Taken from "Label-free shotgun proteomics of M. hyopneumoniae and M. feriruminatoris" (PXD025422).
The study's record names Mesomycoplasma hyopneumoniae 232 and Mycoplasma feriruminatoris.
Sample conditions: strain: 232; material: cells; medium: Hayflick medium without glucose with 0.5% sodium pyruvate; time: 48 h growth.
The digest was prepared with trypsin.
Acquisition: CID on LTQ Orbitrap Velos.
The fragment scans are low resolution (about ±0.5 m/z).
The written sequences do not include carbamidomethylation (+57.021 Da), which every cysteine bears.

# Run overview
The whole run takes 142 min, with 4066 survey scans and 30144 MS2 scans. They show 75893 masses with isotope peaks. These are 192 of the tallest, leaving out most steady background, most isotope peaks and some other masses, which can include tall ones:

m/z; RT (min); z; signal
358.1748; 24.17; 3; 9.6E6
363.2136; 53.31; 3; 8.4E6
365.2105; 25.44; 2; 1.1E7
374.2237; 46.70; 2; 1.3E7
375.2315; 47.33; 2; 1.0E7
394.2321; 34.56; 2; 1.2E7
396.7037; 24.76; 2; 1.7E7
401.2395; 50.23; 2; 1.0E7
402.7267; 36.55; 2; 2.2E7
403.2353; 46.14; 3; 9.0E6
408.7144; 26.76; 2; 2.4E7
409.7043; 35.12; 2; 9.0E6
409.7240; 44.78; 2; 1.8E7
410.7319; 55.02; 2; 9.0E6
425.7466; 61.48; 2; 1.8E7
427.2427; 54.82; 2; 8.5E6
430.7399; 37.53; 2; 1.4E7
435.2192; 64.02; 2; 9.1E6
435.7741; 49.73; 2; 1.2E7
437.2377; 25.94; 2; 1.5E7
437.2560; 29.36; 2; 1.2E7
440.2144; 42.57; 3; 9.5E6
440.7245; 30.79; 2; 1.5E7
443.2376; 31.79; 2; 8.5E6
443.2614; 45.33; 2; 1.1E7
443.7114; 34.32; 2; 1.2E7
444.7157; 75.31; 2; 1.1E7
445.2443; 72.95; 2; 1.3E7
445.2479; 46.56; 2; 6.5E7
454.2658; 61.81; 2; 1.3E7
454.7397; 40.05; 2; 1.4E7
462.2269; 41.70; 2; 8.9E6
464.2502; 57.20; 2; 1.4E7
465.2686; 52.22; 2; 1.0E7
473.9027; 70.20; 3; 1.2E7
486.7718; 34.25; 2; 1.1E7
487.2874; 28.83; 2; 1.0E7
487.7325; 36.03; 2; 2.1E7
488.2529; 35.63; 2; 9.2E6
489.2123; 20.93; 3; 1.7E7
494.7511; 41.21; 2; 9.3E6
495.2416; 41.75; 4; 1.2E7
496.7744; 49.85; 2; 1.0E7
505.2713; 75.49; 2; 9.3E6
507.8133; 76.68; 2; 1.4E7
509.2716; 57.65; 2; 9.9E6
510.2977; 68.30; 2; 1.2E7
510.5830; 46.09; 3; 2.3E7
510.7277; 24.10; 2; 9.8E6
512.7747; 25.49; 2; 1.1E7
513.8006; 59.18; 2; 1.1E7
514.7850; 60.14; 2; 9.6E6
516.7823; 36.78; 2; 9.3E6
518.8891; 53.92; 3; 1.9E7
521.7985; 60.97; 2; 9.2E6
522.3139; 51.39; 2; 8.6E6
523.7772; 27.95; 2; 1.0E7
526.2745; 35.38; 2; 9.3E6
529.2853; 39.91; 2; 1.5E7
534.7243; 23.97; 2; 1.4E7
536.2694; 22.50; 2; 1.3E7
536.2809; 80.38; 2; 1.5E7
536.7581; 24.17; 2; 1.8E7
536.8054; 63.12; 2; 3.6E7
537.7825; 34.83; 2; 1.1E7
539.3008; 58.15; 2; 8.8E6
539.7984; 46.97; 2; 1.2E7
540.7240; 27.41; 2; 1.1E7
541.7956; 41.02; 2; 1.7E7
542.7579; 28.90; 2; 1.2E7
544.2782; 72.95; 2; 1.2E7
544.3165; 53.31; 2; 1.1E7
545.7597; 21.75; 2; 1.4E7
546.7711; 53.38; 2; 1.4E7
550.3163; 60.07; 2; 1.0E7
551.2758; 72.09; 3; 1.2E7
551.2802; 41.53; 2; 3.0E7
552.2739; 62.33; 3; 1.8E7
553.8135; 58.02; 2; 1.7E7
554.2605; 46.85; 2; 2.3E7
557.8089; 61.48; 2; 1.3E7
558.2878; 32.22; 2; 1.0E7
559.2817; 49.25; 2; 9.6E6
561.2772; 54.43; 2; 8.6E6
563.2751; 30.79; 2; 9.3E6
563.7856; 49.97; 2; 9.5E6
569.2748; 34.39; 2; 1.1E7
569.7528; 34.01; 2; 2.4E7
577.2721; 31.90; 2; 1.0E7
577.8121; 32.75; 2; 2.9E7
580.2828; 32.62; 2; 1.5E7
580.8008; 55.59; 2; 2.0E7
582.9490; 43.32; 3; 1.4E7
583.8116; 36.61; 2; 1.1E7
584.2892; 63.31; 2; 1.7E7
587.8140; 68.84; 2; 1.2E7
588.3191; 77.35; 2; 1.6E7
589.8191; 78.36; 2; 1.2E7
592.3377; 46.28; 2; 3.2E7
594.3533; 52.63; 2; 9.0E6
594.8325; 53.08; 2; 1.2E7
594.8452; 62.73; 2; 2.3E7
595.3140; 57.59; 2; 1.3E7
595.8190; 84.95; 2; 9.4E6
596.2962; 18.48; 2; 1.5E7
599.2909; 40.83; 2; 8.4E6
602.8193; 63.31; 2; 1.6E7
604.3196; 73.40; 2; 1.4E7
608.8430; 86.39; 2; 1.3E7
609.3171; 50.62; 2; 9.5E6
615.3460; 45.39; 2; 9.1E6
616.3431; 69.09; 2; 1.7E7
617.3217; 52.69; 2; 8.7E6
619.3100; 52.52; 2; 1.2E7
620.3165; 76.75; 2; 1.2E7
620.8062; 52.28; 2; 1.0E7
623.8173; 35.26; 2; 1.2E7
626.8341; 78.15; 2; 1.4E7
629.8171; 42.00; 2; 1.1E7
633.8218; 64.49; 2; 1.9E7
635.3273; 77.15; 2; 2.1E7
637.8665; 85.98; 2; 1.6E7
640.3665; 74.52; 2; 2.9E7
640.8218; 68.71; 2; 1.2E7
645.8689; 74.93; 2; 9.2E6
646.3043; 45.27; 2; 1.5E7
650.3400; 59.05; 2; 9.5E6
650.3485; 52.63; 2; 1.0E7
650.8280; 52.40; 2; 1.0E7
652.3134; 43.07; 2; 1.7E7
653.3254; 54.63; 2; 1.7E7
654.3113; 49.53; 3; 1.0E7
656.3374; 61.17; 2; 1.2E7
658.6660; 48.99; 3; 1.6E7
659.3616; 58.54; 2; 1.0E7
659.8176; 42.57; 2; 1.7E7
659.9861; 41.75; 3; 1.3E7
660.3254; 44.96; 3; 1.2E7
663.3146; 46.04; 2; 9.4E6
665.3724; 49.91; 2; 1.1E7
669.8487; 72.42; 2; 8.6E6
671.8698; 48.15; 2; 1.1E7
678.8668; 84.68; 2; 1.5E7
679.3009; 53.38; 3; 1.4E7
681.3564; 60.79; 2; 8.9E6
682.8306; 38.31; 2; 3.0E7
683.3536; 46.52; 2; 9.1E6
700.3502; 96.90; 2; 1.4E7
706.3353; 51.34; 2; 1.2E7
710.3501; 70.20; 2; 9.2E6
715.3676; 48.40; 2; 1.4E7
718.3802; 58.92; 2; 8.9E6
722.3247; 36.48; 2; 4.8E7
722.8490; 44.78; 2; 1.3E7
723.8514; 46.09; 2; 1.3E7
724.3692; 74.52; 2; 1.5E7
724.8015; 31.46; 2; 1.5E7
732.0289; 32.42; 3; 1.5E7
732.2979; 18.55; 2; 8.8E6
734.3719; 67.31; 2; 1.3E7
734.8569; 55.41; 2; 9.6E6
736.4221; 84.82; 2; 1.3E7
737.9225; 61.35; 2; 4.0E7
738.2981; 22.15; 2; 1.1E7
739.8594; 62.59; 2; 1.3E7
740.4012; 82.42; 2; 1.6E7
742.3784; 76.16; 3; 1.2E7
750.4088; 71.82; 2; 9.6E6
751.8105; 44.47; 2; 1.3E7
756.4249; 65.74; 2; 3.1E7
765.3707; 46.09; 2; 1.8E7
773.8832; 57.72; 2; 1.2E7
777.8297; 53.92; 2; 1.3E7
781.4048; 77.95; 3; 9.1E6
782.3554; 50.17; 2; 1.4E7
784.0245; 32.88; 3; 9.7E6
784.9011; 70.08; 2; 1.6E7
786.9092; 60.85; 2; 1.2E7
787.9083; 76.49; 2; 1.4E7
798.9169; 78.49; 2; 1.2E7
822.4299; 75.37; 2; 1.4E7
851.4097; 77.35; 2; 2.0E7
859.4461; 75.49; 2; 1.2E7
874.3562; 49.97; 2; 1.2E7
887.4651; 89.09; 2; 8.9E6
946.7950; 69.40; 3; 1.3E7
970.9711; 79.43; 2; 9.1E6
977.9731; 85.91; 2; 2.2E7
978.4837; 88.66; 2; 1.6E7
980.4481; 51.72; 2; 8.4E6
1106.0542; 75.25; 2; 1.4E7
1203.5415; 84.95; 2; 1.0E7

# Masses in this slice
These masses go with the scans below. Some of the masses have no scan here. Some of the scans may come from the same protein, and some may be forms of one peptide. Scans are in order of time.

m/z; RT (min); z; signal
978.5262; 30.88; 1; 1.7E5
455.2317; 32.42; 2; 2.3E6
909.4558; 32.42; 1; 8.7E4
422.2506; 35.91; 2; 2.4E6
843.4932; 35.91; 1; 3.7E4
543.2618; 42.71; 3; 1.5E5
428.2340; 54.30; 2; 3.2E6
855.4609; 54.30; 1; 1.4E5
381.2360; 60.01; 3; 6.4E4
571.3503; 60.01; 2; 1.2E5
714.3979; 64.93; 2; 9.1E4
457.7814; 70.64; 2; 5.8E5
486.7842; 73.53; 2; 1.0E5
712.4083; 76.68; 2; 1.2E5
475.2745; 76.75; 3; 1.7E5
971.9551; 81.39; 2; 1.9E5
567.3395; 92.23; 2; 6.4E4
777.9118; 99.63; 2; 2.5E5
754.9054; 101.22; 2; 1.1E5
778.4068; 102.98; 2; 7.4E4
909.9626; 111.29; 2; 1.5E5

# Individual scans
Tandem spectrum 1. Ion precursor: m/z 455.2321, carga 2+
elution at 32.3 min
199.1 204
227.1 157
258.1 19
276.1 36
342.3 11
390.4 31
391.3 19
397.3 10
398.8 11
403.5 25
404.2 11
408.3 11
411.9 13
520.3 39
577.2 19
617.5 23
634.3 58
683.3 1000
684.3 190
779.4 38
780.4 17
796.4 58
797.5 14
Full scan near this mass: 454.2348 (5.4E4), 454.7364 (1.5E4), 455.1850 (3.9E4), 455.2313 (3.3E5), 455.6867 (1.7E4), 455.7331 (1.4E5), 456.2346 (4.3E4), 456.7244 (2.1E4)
Rank 1: IIYEDEK [very high]
Peak labels:
683.3  y5
199.1  a2
684.3  y5 isotope
227.1  b2
634.3  b5
796.4  y6
520.3  y4
779.4  y6-17
276.1  y2
390.4  b3
780.4  y6-17 isotope
797.5  y6 isotope

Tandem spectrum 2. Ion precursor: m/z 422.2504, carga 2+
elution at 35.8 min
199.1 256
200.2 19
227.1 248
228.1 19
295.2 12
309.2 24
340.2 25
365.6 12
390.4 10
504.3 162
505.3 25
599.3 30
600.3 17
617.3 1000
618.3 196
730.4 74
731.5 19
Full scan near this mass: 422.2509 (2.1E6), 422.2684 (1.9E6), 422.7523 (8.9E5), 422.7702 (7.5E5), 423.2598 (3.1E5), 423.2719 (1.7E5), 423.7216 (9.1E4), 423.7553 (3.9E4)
Rank 1: LLINNEK [high]
Peak labels:
617.3  y5
199.1  a2
227.1  b2
618.3  y5 isotope
504.3  y4
730.4  y6
599.3  y5-18
340.2  b3
505.3  y4 isotope
309.2  y5^2+
731.5  y6 isotope

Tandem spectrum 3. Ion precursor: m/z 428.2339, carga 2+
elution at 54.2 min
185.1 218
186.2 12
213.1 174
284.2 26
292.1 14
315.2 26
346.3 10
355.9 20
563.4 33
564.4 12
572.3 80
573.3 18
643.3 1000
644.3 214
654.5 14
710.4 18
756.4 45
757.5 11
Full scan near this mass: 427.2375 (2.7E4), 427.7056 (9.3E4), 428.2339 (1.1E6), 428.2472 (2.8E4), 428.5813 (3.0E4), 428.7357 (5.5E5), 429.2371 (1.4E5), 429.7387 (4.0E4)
Rank 1: VIAFYDK [very high]
Peak labels:
643.3  y5
185.1  a2
644.3  y5 isotope
213.1  b2
572.3  y4
756.4  y6
284.2  b3
573.3  y4 isotope
757.5  y6 isotope

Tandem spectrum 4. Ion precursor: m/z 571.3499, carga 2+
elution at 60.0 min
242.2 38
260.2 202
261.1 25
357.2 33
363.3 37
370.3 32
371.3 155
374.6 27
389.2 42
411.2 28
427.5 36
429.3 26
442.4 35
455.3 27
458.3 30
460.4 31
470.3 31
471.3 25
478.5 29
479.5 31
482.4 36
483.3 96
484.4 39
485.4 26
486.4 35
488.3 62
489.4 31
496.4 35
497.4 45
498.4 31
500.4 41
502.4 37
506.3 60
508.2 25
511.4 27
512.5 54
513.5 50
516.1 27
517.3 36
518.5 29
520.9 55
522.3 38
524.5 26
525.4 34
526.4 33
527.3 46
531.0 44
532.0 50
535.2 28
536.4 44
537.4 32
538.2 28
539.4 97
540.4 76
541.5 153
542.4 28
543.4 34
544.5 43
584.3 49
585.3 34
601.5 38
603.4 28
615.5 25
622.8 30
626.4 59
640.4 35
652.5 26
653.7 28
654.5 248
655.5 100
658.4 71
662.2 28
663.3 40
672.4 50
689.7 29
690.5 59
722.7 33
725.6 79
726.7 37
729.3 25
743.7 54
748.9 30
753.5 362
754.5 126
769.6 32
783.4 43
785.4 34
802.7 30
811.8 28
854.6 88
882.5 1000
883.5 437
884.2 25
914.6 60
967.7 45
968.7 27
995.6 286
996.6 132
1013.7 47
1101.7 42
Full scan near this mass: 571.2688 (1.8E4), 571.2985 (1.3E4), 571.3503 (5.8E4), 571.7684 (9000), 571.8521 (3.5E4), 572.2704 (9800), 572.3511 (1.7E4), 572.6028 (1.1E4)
Rank 1: ARELALVELK [very high]
Peak labels:
882.5  b8
883.5  b8 isotope
753.5  b7
995.6  b9
654.5  b6
260.2  y2
371.3  y3-18
541.5  b5
996.6  b9 isotope
754.5  b7 isotope
854.6  a8
488.3  y4
914.6  y8
672.4  y6
389.2  y3
601.5  y5
357.2  b3
470.3  b4
542.4  b5 isotope

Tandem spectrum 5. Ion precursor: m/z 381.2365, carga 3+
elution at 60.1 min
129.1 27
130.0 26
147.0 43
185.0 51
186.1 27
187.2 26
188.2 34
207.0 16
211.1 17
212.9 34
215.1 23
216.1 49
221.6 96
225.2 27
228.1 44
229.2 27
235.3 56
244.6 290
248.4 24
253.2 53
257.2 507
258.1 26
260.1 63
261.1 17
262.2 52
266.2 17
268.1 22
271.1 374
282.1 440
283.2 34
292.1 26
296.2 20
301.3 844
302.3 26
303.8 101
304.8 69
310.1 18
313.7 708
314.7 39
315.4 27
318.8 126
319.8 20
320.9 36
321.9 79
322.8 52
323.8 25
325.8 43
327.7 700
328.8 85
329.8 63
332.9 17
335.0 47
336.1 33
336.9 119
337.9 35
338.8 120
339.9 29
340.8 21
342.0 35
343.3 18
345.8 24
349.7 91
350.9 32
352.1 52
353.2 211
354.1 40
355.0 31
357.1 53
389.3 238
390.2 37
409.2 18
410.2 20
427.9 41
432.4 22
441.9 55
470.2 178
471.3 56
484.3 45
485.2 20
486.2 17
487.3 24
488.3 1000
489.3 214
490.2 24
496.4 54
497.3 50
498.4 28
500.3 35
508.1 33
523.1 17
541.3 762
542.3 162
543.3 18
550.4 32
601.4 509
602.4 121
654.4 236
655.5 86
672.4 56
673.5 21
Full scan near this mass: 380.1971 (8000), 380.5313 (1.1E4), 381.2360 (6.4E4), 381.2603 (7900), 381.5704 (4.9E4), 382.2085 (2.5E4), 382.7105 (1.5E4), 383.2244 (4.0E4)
Same neutral mass as scan 4, in a different charge state and at about the same time. Recurring here: scan 4's b4, b5, b6, y2, y3, y4, y5 and y6.
Rank 1: ARELALVELK [very high]
Peak labels:
488.3  y4
301.3  y5^2+
541.3  b5
327.7  b6^2+
601.4  y5
271.1  b5^2+
244.6  y4^2+
389.3  y3
654.4  b6
489.3  y4 isotope
470.2  b4
542.3  b5 isotope
318.8  b6-18^2+
602.4  y5 isotope
336.9  y6^2+
655.5  b6 isotope
260.1  y2
672.4  y6
357.1  b3
228.1  b2
147.0  y1
390.2  y3 isotope
673.5  y6 isotope

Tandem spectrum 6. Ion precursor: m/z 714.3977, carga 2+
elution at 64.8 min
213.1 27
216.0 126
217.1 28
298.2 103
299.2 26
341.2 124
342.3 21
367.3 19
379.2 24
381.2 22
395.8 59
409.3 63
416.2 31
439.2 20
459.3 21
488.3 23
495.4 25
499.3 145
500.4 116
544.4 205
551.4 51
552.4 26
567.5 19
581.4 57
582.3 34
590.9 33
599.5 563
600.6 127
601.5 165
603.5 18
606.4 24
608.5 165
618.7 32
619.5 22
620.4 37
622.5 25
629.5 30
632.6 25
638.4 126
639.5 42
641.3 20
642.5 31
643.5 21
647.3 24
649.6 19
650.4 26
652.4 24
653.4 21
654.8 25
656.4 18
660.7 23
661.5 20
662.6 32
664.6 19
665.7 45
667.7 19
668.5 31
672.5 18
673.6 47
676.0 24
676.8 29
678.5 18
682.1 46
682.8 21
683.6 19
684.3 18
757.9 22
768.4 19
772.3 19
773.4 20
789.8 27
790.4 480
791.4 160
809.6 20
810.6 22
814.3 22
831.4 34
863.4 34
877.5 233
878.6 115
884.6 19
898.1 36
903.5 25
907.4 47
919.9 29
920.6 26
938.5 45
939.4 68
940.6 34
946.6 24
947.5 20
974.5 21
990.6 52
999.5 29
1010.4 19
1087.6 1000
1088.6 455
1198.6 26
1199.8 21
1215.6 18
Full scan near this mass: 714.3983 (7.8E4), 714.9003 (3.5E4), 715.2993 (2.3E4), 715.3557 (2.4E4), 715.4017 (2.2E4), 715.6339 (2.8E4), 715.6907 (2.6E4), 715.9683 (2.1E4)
Rank 1: VLQPISPPTNFSK [very high]
Peak labels:
1087.6  y10
599.5  y11-18^2+
790.4  y7
1088.6  y10 isotope
877.5  y8
544.4  y10^2+
608.5  y11^2+
791.4  y7 isotope
638.4  b6
341.2  b3
878.6  y8 isotope
990.6  y9
551.4  b5
639.5  b6 isotope
620.4  b6-18
213.1  b2
1198.6  y11-17
381.2  y3
1199.8  y11-17 isotope
439.2  y8^2+
773.4  y7-17

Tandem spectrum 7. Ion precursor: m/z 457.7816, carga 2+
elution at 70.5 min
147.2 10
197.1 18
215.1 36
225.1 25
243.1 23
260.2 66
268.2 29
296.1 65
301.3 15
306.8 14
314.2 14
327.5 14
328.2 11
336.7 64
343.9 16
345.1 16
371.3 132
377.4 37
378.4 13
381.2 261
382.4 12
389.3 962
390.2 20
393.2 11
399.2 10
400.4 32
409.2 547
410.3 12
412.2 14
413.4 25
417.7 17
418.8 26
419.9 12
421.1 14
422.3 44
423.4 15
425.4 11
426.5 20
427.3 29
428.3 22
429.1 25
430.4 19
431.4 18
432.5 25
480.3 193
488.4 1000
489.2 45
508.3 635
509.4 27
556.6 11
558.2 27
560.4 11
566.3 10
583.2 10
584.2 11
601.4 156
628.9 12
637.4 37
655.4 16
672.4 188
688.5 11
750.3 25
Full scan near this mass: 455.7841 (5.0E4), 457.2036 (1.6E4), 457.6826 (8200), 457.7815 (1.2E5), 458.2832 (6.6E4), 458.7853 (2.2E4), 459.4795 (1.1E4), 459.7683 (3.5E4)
Relative to scan 4, the neutral mass is about 227.14 Da lighter. Recurring here: that scan's y2, y3, y4, y5 and y6. Moved by the same mass: that scan's b4 to 243.1 (b2 here), b6 to 427.3 (b4 here).
Rank 1: ELALVELK [very high]
Peak labels:
488.4  y4
389.3  y3
508.3  b5-18
409.2  b4-18
672.4  y6
601.4  y5
371.3  y3-18
260.2  y2
296.1  b3-18
336.7  y6^2+
489.2  y4 isotope
637.4  b6-18
215.1  a2
427.3  b4
509.4  b5-18 isotope
225.1  b2-18
243.1  b2
390.2  y3 isotope
410.3  b4-18 isotope

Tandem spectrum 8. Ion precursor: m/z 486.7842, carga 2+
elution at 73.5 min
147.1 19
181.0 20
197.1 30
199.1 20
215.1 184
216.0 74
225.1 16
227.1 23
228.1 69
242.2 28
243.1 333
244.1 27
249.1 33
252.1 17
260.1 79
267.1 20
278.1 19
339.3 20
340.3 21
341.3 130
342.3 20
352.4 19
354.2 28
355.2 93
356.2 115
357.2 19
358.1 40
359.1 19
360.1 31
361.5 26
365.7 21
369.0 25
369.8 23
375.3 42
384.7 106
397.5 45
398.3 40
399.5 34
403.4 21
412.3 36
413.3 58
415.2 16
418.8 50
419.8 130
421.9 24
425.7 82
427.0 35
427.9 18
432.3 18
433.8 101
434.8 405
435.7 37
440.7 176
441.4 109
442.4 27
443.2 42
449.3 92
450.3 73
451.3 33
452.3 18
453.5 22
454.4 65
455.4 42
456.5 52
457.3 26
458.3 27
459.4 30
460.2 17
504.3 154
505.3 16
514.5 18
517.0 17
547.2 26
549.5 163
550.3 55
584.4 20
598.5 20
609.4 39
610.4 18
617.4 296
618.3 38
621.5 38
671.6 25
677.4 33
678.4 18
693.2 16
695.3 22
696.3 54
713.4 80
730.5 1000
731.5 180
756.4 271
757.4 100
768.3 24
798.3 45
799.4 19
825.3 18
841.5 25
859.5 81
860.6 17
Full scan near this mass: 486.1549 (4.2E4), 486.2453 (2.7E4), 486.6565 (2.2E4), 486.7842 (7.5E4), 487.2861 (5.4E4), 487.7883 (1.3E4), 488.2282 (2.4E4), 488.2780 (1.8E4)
Rank 1: LELIEDLK [very high]
Peak labels:
730.5  y6
243.1  b2
617.4  y5
215.1  a2
731.5  y6 isotope
504.3  y4
356.2  b3
859.5  y7
260.1  y2
375.3  y3
618.3  y5 isotope
242.2  y2-18
841.5  y7-18
695.3  b6-18
598.5  b5
147.1  y1
860.6  y7 isotope
505.3  y4 isotope

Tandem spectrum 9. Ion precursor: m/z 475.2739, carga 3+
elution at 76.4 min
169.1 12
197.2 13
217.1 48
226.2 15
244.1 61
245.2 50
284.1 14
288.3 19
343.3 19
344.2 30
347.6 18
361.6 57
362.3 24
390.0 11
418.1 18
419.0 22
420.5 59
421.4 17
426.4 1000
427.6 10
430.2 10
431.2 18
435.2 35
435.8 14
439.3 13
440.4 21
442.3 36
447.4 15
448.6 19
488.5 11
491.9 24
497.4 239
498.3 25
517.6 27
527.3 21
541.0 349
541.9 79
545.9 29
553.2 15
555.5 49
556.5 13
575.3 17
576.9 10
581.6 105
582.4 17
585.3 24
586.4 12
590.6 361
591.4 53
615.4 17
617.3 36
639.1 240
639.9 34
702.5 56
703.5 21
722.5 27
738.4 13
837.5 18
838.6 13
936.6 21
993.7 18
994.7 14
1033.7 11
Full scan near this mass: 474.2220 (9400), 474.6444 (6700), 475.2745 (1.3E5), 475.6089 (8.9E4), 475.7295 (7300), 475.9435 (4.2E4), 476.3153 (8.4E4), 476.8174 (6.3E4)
Rank 1: FPVSPGHFLVVPK [very high]
Peak labels:
426.4  y12^3+ or b8-18^2+
590.6  y11^2+
541.0  y10^2+
639.1  y12^2+
497.4  y9^2+
581.6  y11-18^2+
244.1  y2
702.5  y6
555.5  y5
217.1  a2
442.3  y4
435.2  b8^2+
344.2  b3
722.5  b7
585.3  b6
491.9  b9^2+
703.5  y6 isotope
993.7  y9
994.7  y9 isotope
556.5  y5 isotope
586.4  b6 isotope

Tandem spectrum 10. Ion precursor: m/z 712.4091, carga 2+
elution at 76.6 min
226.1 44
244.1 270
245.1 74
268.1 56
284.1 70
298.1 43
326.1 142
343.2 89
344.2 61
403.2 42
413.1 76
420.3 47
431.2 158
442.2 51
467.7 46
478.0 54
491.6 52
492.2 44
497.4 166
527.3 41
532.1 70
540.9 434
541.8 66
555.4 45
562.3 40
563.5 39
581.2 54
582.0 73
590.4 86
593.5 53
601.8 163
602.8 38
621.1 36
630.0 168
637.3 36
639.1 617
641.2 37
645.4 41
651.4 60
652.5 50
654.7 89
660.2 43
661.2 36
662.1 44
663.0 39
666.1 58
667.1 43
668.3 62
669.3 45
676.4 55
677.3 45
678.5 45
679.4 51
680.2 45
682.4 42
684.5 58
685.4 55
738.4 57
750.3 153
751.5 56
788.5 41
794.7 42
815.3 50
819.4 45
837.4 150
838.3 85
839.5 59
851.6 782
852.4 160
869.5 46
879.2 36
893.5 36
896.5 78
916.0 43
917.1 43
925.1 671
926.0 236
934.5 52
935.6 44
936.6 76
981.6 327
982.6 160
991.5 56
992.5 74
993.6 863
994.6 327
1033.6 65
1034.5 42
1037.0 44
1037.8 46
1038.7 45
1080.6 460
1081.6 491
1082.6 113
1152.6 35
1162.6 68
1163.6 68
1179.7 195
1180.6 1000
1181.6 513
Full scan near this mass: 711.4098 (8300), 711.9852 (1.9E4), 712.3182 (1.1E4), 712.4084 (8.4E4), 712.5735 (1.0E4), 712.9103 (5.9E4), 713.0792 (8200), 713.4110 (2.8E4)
The same neutral mass as scan 9, at another charge and at about the same time. Recurring here: scan 9's y2, y4, y5, y9, y9^2+, y10^2+, y11^2+ and y12^2+.
Rank 1: FPVSPGHFLVVPK [very high]
Peak labels:
1180.6  b11
993.6  y9
639.1  y12^2+
1181.6  b11 isotope
1081.6  b10
1080.6  y10
540.9  y10^2+
994.6  y9 isotope
244.1  y2
1179.7  y11
630.0  y12-18^2+
497.4  y9^2+
431.2  b4
326.1  b3-18 or y3-17
1082.6  b10 isotope
343.2  y3
590.4  y11^2+
896.5  y8
413.1  b4-18
245.1  b2
344.2  b3
442.2  y4
869.5  b8
555.4  y5
403.2  a4

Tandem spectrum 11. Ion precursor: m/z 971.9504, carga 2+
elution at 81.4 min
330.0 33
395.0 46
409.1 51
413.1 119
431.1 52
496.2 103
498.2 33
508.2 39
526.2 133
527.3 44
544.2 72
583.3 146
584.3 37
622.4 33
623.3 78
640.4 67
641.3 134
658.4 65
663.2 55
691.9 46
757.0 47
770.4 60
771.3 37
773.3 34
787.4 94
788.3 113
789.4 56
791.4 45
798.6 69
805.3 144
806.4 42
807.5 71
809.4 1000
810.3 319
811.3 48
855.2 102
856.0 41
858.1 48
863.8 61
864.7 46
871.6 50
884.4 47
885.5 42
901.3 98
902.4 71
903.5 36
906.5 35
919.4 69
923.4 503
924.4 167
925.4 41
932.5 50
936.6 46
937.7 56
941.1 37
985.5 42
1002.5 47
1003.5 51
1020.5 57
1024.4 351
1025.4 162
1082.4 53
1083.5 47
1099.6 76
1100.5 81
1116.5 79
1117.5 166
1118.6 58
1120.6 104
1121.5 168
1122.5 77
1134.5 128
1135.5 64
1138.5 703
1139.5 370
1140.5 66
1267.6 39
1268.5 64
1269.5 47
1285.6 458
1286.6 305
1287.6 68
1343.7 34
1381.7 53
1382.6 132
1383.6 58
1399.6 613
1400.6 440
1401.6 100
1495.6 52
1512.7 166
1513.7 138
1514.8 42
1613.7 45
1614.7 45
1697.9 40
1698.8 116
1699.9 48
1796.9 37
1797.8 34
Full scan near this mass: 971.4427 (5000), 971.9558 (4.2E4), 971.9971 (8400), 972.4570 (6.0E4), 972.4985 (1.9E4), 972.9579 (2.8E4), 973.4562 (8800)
Rank 1: TDLTLNFNTNPESSFDK [high]
Peak labels:
809.4  y7
1138.5  y10
1399.6  y12
923.4  y8
1285.6  y11
1400.6  y12 isotope
1139.5  y10 isotope
1024.4  y9
810.3  y7 isotope
1286.6  y11 isotope
1121.5  y10-17
924.4  y8 isotope
1512.7  y13
1117.5  b10-17
1025.4  y9 isotope
583.3  y5
805.3  b7
1513.7  y13 isotope
641.3  b6-17
526.2  b5-18
1382.6  y12-17
1134.5  b10
413.1  b4-18
788.3  b7-17
1120.6  y10-18
496.2  y4
855.2  y15-18^2+
901.3  b8-18
787.4  b7-18
1116.5  b10-18
1122.5  y10-17 isotope
544.2  b5
807.5  y14^2+
919.4  b8
640.4  b6-18
658.4  b6
1135.5  b10 isotope
1268.5  y11-17
1118.6  b10-17 isotope
1383.6  y12-17 isotope
1020.5  b9
789.4  b7-17 isotope
1381.7  y12-18
431.1  b4
1495.6  y13-17
409.1  y3
1003.5  b9-17
1269.5  y11-17 isotope
757.0  y13^2+
1002.5  b9-18
791.4  y7-18
1613.7  y14
1614.7  y14 isotope
806.4  b7 isotope
1267.6  y11-18
1796.9  b16
584.3  y5 isotope
1797.8  b16 isotope
1343.7  b12-17
330.0  b3

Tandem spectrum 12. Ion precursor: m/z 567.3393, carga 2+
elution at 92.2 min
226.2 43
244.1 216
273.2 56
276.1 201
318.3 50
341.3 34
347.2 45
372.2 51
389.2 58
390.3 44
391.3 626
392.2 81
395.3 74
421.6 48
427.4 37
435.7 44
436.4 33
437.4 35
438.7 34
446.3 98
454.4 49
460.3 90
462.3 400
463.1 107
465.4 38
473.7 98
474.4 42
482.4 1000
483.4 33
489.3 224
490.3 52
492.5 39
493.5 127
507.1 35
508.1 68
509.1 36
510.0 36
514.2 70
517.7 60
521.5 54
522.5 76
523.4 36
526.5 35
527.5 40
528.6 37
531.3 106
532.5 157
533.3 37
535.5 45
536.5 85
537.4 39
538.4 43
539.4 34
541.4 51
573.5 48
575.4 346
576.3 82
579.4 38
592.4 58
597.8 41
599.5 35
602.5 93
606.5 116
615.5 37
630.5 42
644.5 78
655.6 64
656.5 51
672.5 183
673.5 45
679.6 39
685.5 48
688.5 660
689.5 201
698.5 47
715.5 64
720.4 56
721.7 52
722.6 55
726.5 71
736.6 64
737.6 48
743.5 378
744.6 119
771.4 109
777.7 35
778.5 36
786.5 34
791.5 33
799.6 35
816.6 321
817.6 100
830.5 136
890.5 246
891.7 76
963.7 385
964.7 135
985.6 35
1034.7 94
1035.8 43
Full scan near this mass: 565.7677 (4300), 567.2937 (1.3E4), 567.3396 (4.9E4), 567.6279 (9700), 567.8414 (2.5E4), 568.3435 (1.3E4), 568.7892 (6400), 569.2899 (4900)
Rank 1: VAFQILAFPK [very high]
Peak labels:
482.4  y8^2+
688.5  y6
391.3  y3
462.3  y4
963.7  y8
743.5  b7
575.4  y5
816.6  y7
890.5  b8
244.1  y2
689.5  y6 isotope
672.5  b6
964.7  y8 isotope
744.6  b7 isotope
463.1  y4 isotope
817.6  y7 isotope
446.3  b4
1034.7  y9
576.3  y5 isotope
392.2  y3 isotope
891.7  b8 isotope
726.5  b7-17
541.4  b5-18
318.3  b3
673.5  b6 isotope
226.2  y2-18
1035.8  y9 isotope
799.6  y7-17

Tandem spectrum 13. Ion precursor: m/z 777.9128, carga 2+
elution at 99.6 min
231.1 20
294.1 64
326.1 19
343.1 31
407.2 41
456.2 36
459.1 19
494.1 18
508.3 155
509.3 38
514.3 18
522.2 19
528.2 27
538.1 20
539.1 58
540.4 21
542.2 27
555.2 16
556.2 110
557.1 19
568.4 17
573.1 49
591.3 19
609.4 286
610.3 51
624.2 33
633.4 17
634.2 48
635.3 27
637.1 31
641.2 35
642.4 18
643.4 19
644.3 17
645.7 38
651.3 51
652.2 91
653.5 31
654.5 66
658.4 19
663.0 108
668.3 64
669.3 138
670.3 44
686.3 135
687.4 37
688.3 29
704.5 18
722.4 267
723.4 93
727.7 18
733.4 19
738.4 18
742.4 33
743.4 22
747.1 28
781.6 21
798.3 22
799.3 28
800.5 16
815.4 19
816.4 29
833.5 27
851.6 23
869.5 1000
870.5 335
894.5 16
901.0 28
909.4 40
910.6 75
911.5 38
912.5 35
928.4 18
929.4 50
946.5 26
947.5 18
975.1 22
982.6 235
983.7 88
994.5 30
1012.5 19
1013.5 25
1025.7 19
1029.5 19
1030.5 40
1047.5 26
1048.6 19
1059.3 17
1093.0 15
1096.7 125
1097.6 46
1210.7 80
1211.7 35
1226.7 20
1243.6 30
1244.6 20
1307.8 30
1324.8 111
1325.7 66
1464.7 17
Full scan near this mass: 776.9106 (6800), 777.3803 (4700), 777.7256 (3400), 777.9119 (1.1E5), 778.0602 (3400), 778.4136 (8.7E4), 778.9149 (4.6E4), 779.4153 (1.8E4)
Rank 1: TENNNIFLTTIFK [very high]
Peak labels:
869.5  y7
870.5  y7 isotope
609.4  y5
722.4  y6
982.6  y8
508.3  y4
669.3  b6-17
686.3  b6
1096.7  y9
1324.8  y11
556.2  b5-17
663.0  y11^2+
723.4  y6 isotope
983.7  y8 isotope
1210.7  y10
1325.7  y11 isotope
294.1  y2
668.3  b6-18
610.3  y5 isotope
929.4  b8-17
573.1  b5
1097.6  y9 isotope
670.3  b6-17 isotope
407.2  y3
1030.5  b9-17
509.3  y4 isotope
687.4  b6 isotope
1211.7  y10 isotope
1243.6  b11-18
816.4  b7-17
833.5  b7
946.5  b8
1047.5  b9
231.1  b2
1048.6  b9 isotope
557.1  b5-17 isotope
947.5  b8 isotope

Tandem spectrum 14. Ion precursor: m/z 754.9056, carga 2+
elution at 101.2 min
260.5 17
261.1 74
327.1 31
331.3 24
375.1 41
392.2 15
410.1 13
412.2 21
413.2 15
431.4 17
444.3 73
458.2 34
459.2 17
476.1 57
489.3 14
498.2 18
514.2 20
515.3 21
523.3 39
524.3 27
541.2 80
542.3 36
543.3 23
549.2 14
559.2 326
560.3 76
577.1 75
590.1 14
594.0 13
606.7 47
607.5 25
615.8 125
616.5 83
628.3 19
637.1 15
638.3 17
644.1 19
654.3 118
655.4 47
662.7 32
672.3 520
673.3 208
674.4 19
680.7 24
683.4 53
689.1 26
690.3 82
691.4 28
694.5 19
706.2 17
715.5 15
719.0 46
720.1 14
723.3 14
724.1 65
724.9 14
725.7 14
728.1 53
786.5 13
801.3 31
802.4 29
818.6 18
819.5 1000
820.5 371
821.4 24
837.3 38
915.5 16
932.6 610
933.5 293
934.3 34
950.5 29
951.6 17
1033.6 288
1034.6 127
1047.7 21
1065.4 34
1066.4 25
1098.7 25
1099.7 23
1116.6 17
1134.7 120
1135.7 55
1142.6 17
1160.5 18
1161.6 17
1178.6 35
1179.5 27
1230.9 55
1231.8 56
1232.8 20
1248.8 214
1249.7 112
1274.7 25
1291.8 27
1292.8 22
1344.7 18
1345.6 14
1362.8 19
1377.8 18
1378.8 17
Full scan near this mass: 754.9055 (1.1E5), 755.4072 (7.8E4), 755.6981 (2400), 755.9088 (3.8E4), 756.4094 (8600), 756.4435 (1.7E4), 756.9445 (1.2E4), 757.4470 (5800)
Rank 1: MENTTLFLDIIAK [very high]
Peak labels:
819.5  y7
932.6  y8
672.3  y6
820.5  y7 isotope
559.2  y5 or b5-18
933.5  y8 isotope
1033.6  y9
1248.8  y11
673.3  y6 isotope
1034.6  y9 isotope
615.8  y11-18^2+
1134.7  y10
654.3  y6-18
1249.7  y11 isotope
690.3  b6
541.2  y5-18
577.1  b5
261.1  b2
444.3  y4
476.1  b4
1135.7  y10 isotope
375.1  b3
837.3  b7
1178.6  b10
458.2  b4-18
1065.4  b9
950.5  b8
691.4  b6 isotope
1179.5  b10 isotope
1274.7  b11-17
1066.4  b9 isotope
331.3  y3
951.6  b8 isotope

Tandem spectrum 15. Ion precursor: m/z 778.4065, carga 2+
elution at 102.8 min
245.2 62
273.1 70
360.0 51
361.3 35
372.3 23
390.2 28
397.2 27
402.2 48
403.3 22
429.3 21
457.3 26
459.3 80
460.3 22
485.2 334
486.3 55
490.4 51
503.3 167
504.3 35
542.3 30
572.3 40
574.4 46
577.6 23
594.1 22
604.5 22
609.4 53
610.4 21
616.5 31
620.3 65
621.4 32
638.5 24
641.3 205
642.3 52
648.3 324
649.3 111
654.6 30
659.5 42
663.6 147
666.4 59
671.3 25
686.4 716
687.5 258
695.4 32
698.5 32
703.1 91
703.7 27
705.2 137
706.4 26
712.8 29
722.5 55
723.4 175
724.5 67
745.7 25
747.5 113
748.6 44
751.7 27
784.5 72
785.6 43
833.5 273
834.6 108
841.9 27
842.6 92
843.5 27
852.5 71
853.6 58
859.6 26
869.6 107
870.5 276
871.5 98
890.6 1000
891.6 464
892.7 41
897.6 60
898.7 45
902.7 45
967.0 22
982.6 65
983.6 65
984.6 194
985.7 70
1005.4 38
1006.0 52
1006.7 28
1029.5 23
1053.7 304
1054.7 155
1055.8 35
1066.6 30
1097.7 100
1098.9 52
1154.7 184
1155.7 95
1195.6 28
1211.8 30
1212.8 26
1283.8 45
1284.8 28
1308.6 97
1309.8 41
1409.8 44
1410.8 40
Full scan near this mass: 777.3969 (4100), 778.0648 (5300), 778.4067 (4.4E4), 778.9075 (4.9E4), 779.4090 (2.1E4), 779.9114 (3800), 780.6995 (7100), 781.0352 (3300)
Rank 1: TENNN(+0.98)IFLTTIFK [very low]
Peak labels:
663.6  y11^2+
869.6  y7
1097.7  y9
1308.6  y11-17
459.3  b4
982.6  y8
722.5  y6
609.4  y5
1098.9  y9 isotope
490.4  y4-18
574.4  b5
1409.8  b12
1309.8  y11-17 isotope
1410.8  b12 isotope
1211.8  y10
1212.8  y10 isotope
460.3  b4 isotope
610.4  y5 isotope

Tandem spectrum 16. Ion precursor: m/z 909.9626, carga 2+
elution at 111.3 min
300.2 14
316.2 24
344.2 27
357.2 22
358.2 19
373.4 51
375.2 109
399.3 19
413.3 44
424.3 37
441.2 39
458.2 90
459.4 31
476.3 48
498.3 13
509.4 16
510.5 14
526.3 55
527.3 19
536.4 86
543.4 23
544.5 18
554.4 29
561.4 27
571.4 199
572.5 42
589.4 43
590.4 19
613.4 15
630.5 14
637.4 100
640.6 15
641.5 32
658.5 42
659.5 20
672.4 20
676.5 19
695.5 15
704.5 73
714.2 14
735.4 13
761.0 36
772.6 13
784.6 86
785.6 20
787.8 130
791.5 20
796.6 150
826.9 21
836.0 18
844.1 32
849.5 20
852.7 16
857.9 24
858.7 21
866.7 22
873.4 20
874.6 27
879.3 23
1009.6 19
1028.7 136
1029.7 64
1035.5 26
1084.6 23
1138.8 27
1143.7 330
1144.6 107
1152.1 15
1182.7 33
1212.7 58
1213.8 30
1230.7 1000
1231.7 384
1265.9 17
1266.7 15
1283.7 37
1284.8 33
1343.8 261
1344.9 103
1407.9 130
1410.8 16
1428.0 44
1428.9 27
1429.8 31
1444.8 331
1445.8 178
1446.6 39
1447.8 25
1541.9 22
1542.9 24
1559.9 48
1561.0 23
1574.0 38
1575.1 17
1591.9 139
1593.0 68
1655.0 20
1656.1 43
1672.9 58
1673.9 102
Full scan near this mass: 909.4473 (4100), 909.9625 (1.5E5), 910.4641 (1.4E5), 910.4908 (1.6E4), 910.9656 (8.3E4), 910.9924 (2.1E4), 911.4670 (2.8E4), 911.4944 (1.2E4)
Rank 1: NLFTISDEDFTYLIK [very high]
Peak labels:
1230.7  y10
1231.7  y10 isotope
1444.8  y12
1143.7  y9
1343.8  y11
571.4  b5-18
1445.8  y12 isotope
796.6  y13^2+
1591.9  y13
1028.7  y8
787.8  y13-18^2+
375.2  b3
1144.6  y9 isotope
1344.9  y11 isotope
637.4  y5
458.2  b4-18
536.4  y4
784.6  y6
1593.0  y13 isotope
1029.7  y8 isotope
1672.9  b14
1212.7  y10-18
373.4  y3
476.3  b4
1559.9  b13
589.4  b5
658.5  b6-18
1574.0  y13-18
1283.7  b11
1284.8  b11 isotope
1182.7  b10
1429.8  b12-17
1213.8  y10-18 isotope
561.4  a5
1035.5  b9
1542.9  b13-17
1561.0  b13 isotope
357.2  b3-18
1541.9  b13-18
1655.0  b14-18
785.6  y6 isotope
791.5  b7
676.5  b6
590.4  b5 isotope
1575.1  y13-18 isotope

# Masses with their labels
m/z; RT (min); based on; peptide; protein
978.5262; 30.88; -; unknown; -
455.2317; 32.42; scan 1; IIYEDEK; mhp365
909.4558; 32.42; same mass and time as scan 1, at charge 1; IIYEDEK; mhp365
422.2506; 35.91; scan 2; LLINNEK; mhp365
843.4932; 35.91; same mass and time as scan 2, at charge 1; LLINNEK; mhp365
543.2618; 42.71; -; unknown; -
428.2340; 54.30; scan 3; VIAFYDK; mhp365
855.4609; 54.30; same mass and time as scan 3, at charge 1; VIAFYDK; mhp365
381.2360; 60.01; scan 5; ARELALVELK; mhp365
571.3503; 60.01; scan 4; ARELALVELK; mhp365
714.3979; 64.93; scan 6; VLQPISPPTNFSK; mhp336
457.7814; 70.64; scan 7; ELALVELK; mhp365
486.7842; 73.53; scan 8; LELIEDLK; mhp336
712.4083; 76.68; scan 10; FPVSPGHFLVVPK; mhp365
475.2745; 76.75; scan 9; FPVSPGHFLVVPK; mhp365
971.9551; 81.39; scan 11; TDLTLNFNTNPESSFDK; mhp336
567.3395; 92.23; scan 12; VAFQILAFPK; mhp336
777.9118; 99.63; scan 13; TENNNIFLTTIFK; mhp336
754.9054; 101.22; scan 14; MENTTLFLDIIAK; mhp365
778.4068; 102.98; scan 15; TENNN(+0.98)IFLTTIFK (only a guess); mhp336, if the peptide is right
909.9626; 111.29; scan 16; NLFTISDEDFTYLIK; mhp365

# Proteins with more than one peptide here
- Scans 1, 2, 3, 4, 5, 7, 9, 10, 14 and 16: 8 peptides of HIT domain-containing protein (mhp365, Q600T9, Mesomycoplasma hyopneumoniae). These scans cover residues 1-13, 19-45, 50-64, 66-75 and 84-90 of its 110 residues.
- Scans 6, 8, 11, 12 and 13: 5 peptides of Lipoprotein (mhp336, Q600W8, Mesomycoplasma hyopneumoniae). These scans cover residues 390-402, 414-453 and 466-473 of its 490 residues. Scan 15 may belong here too.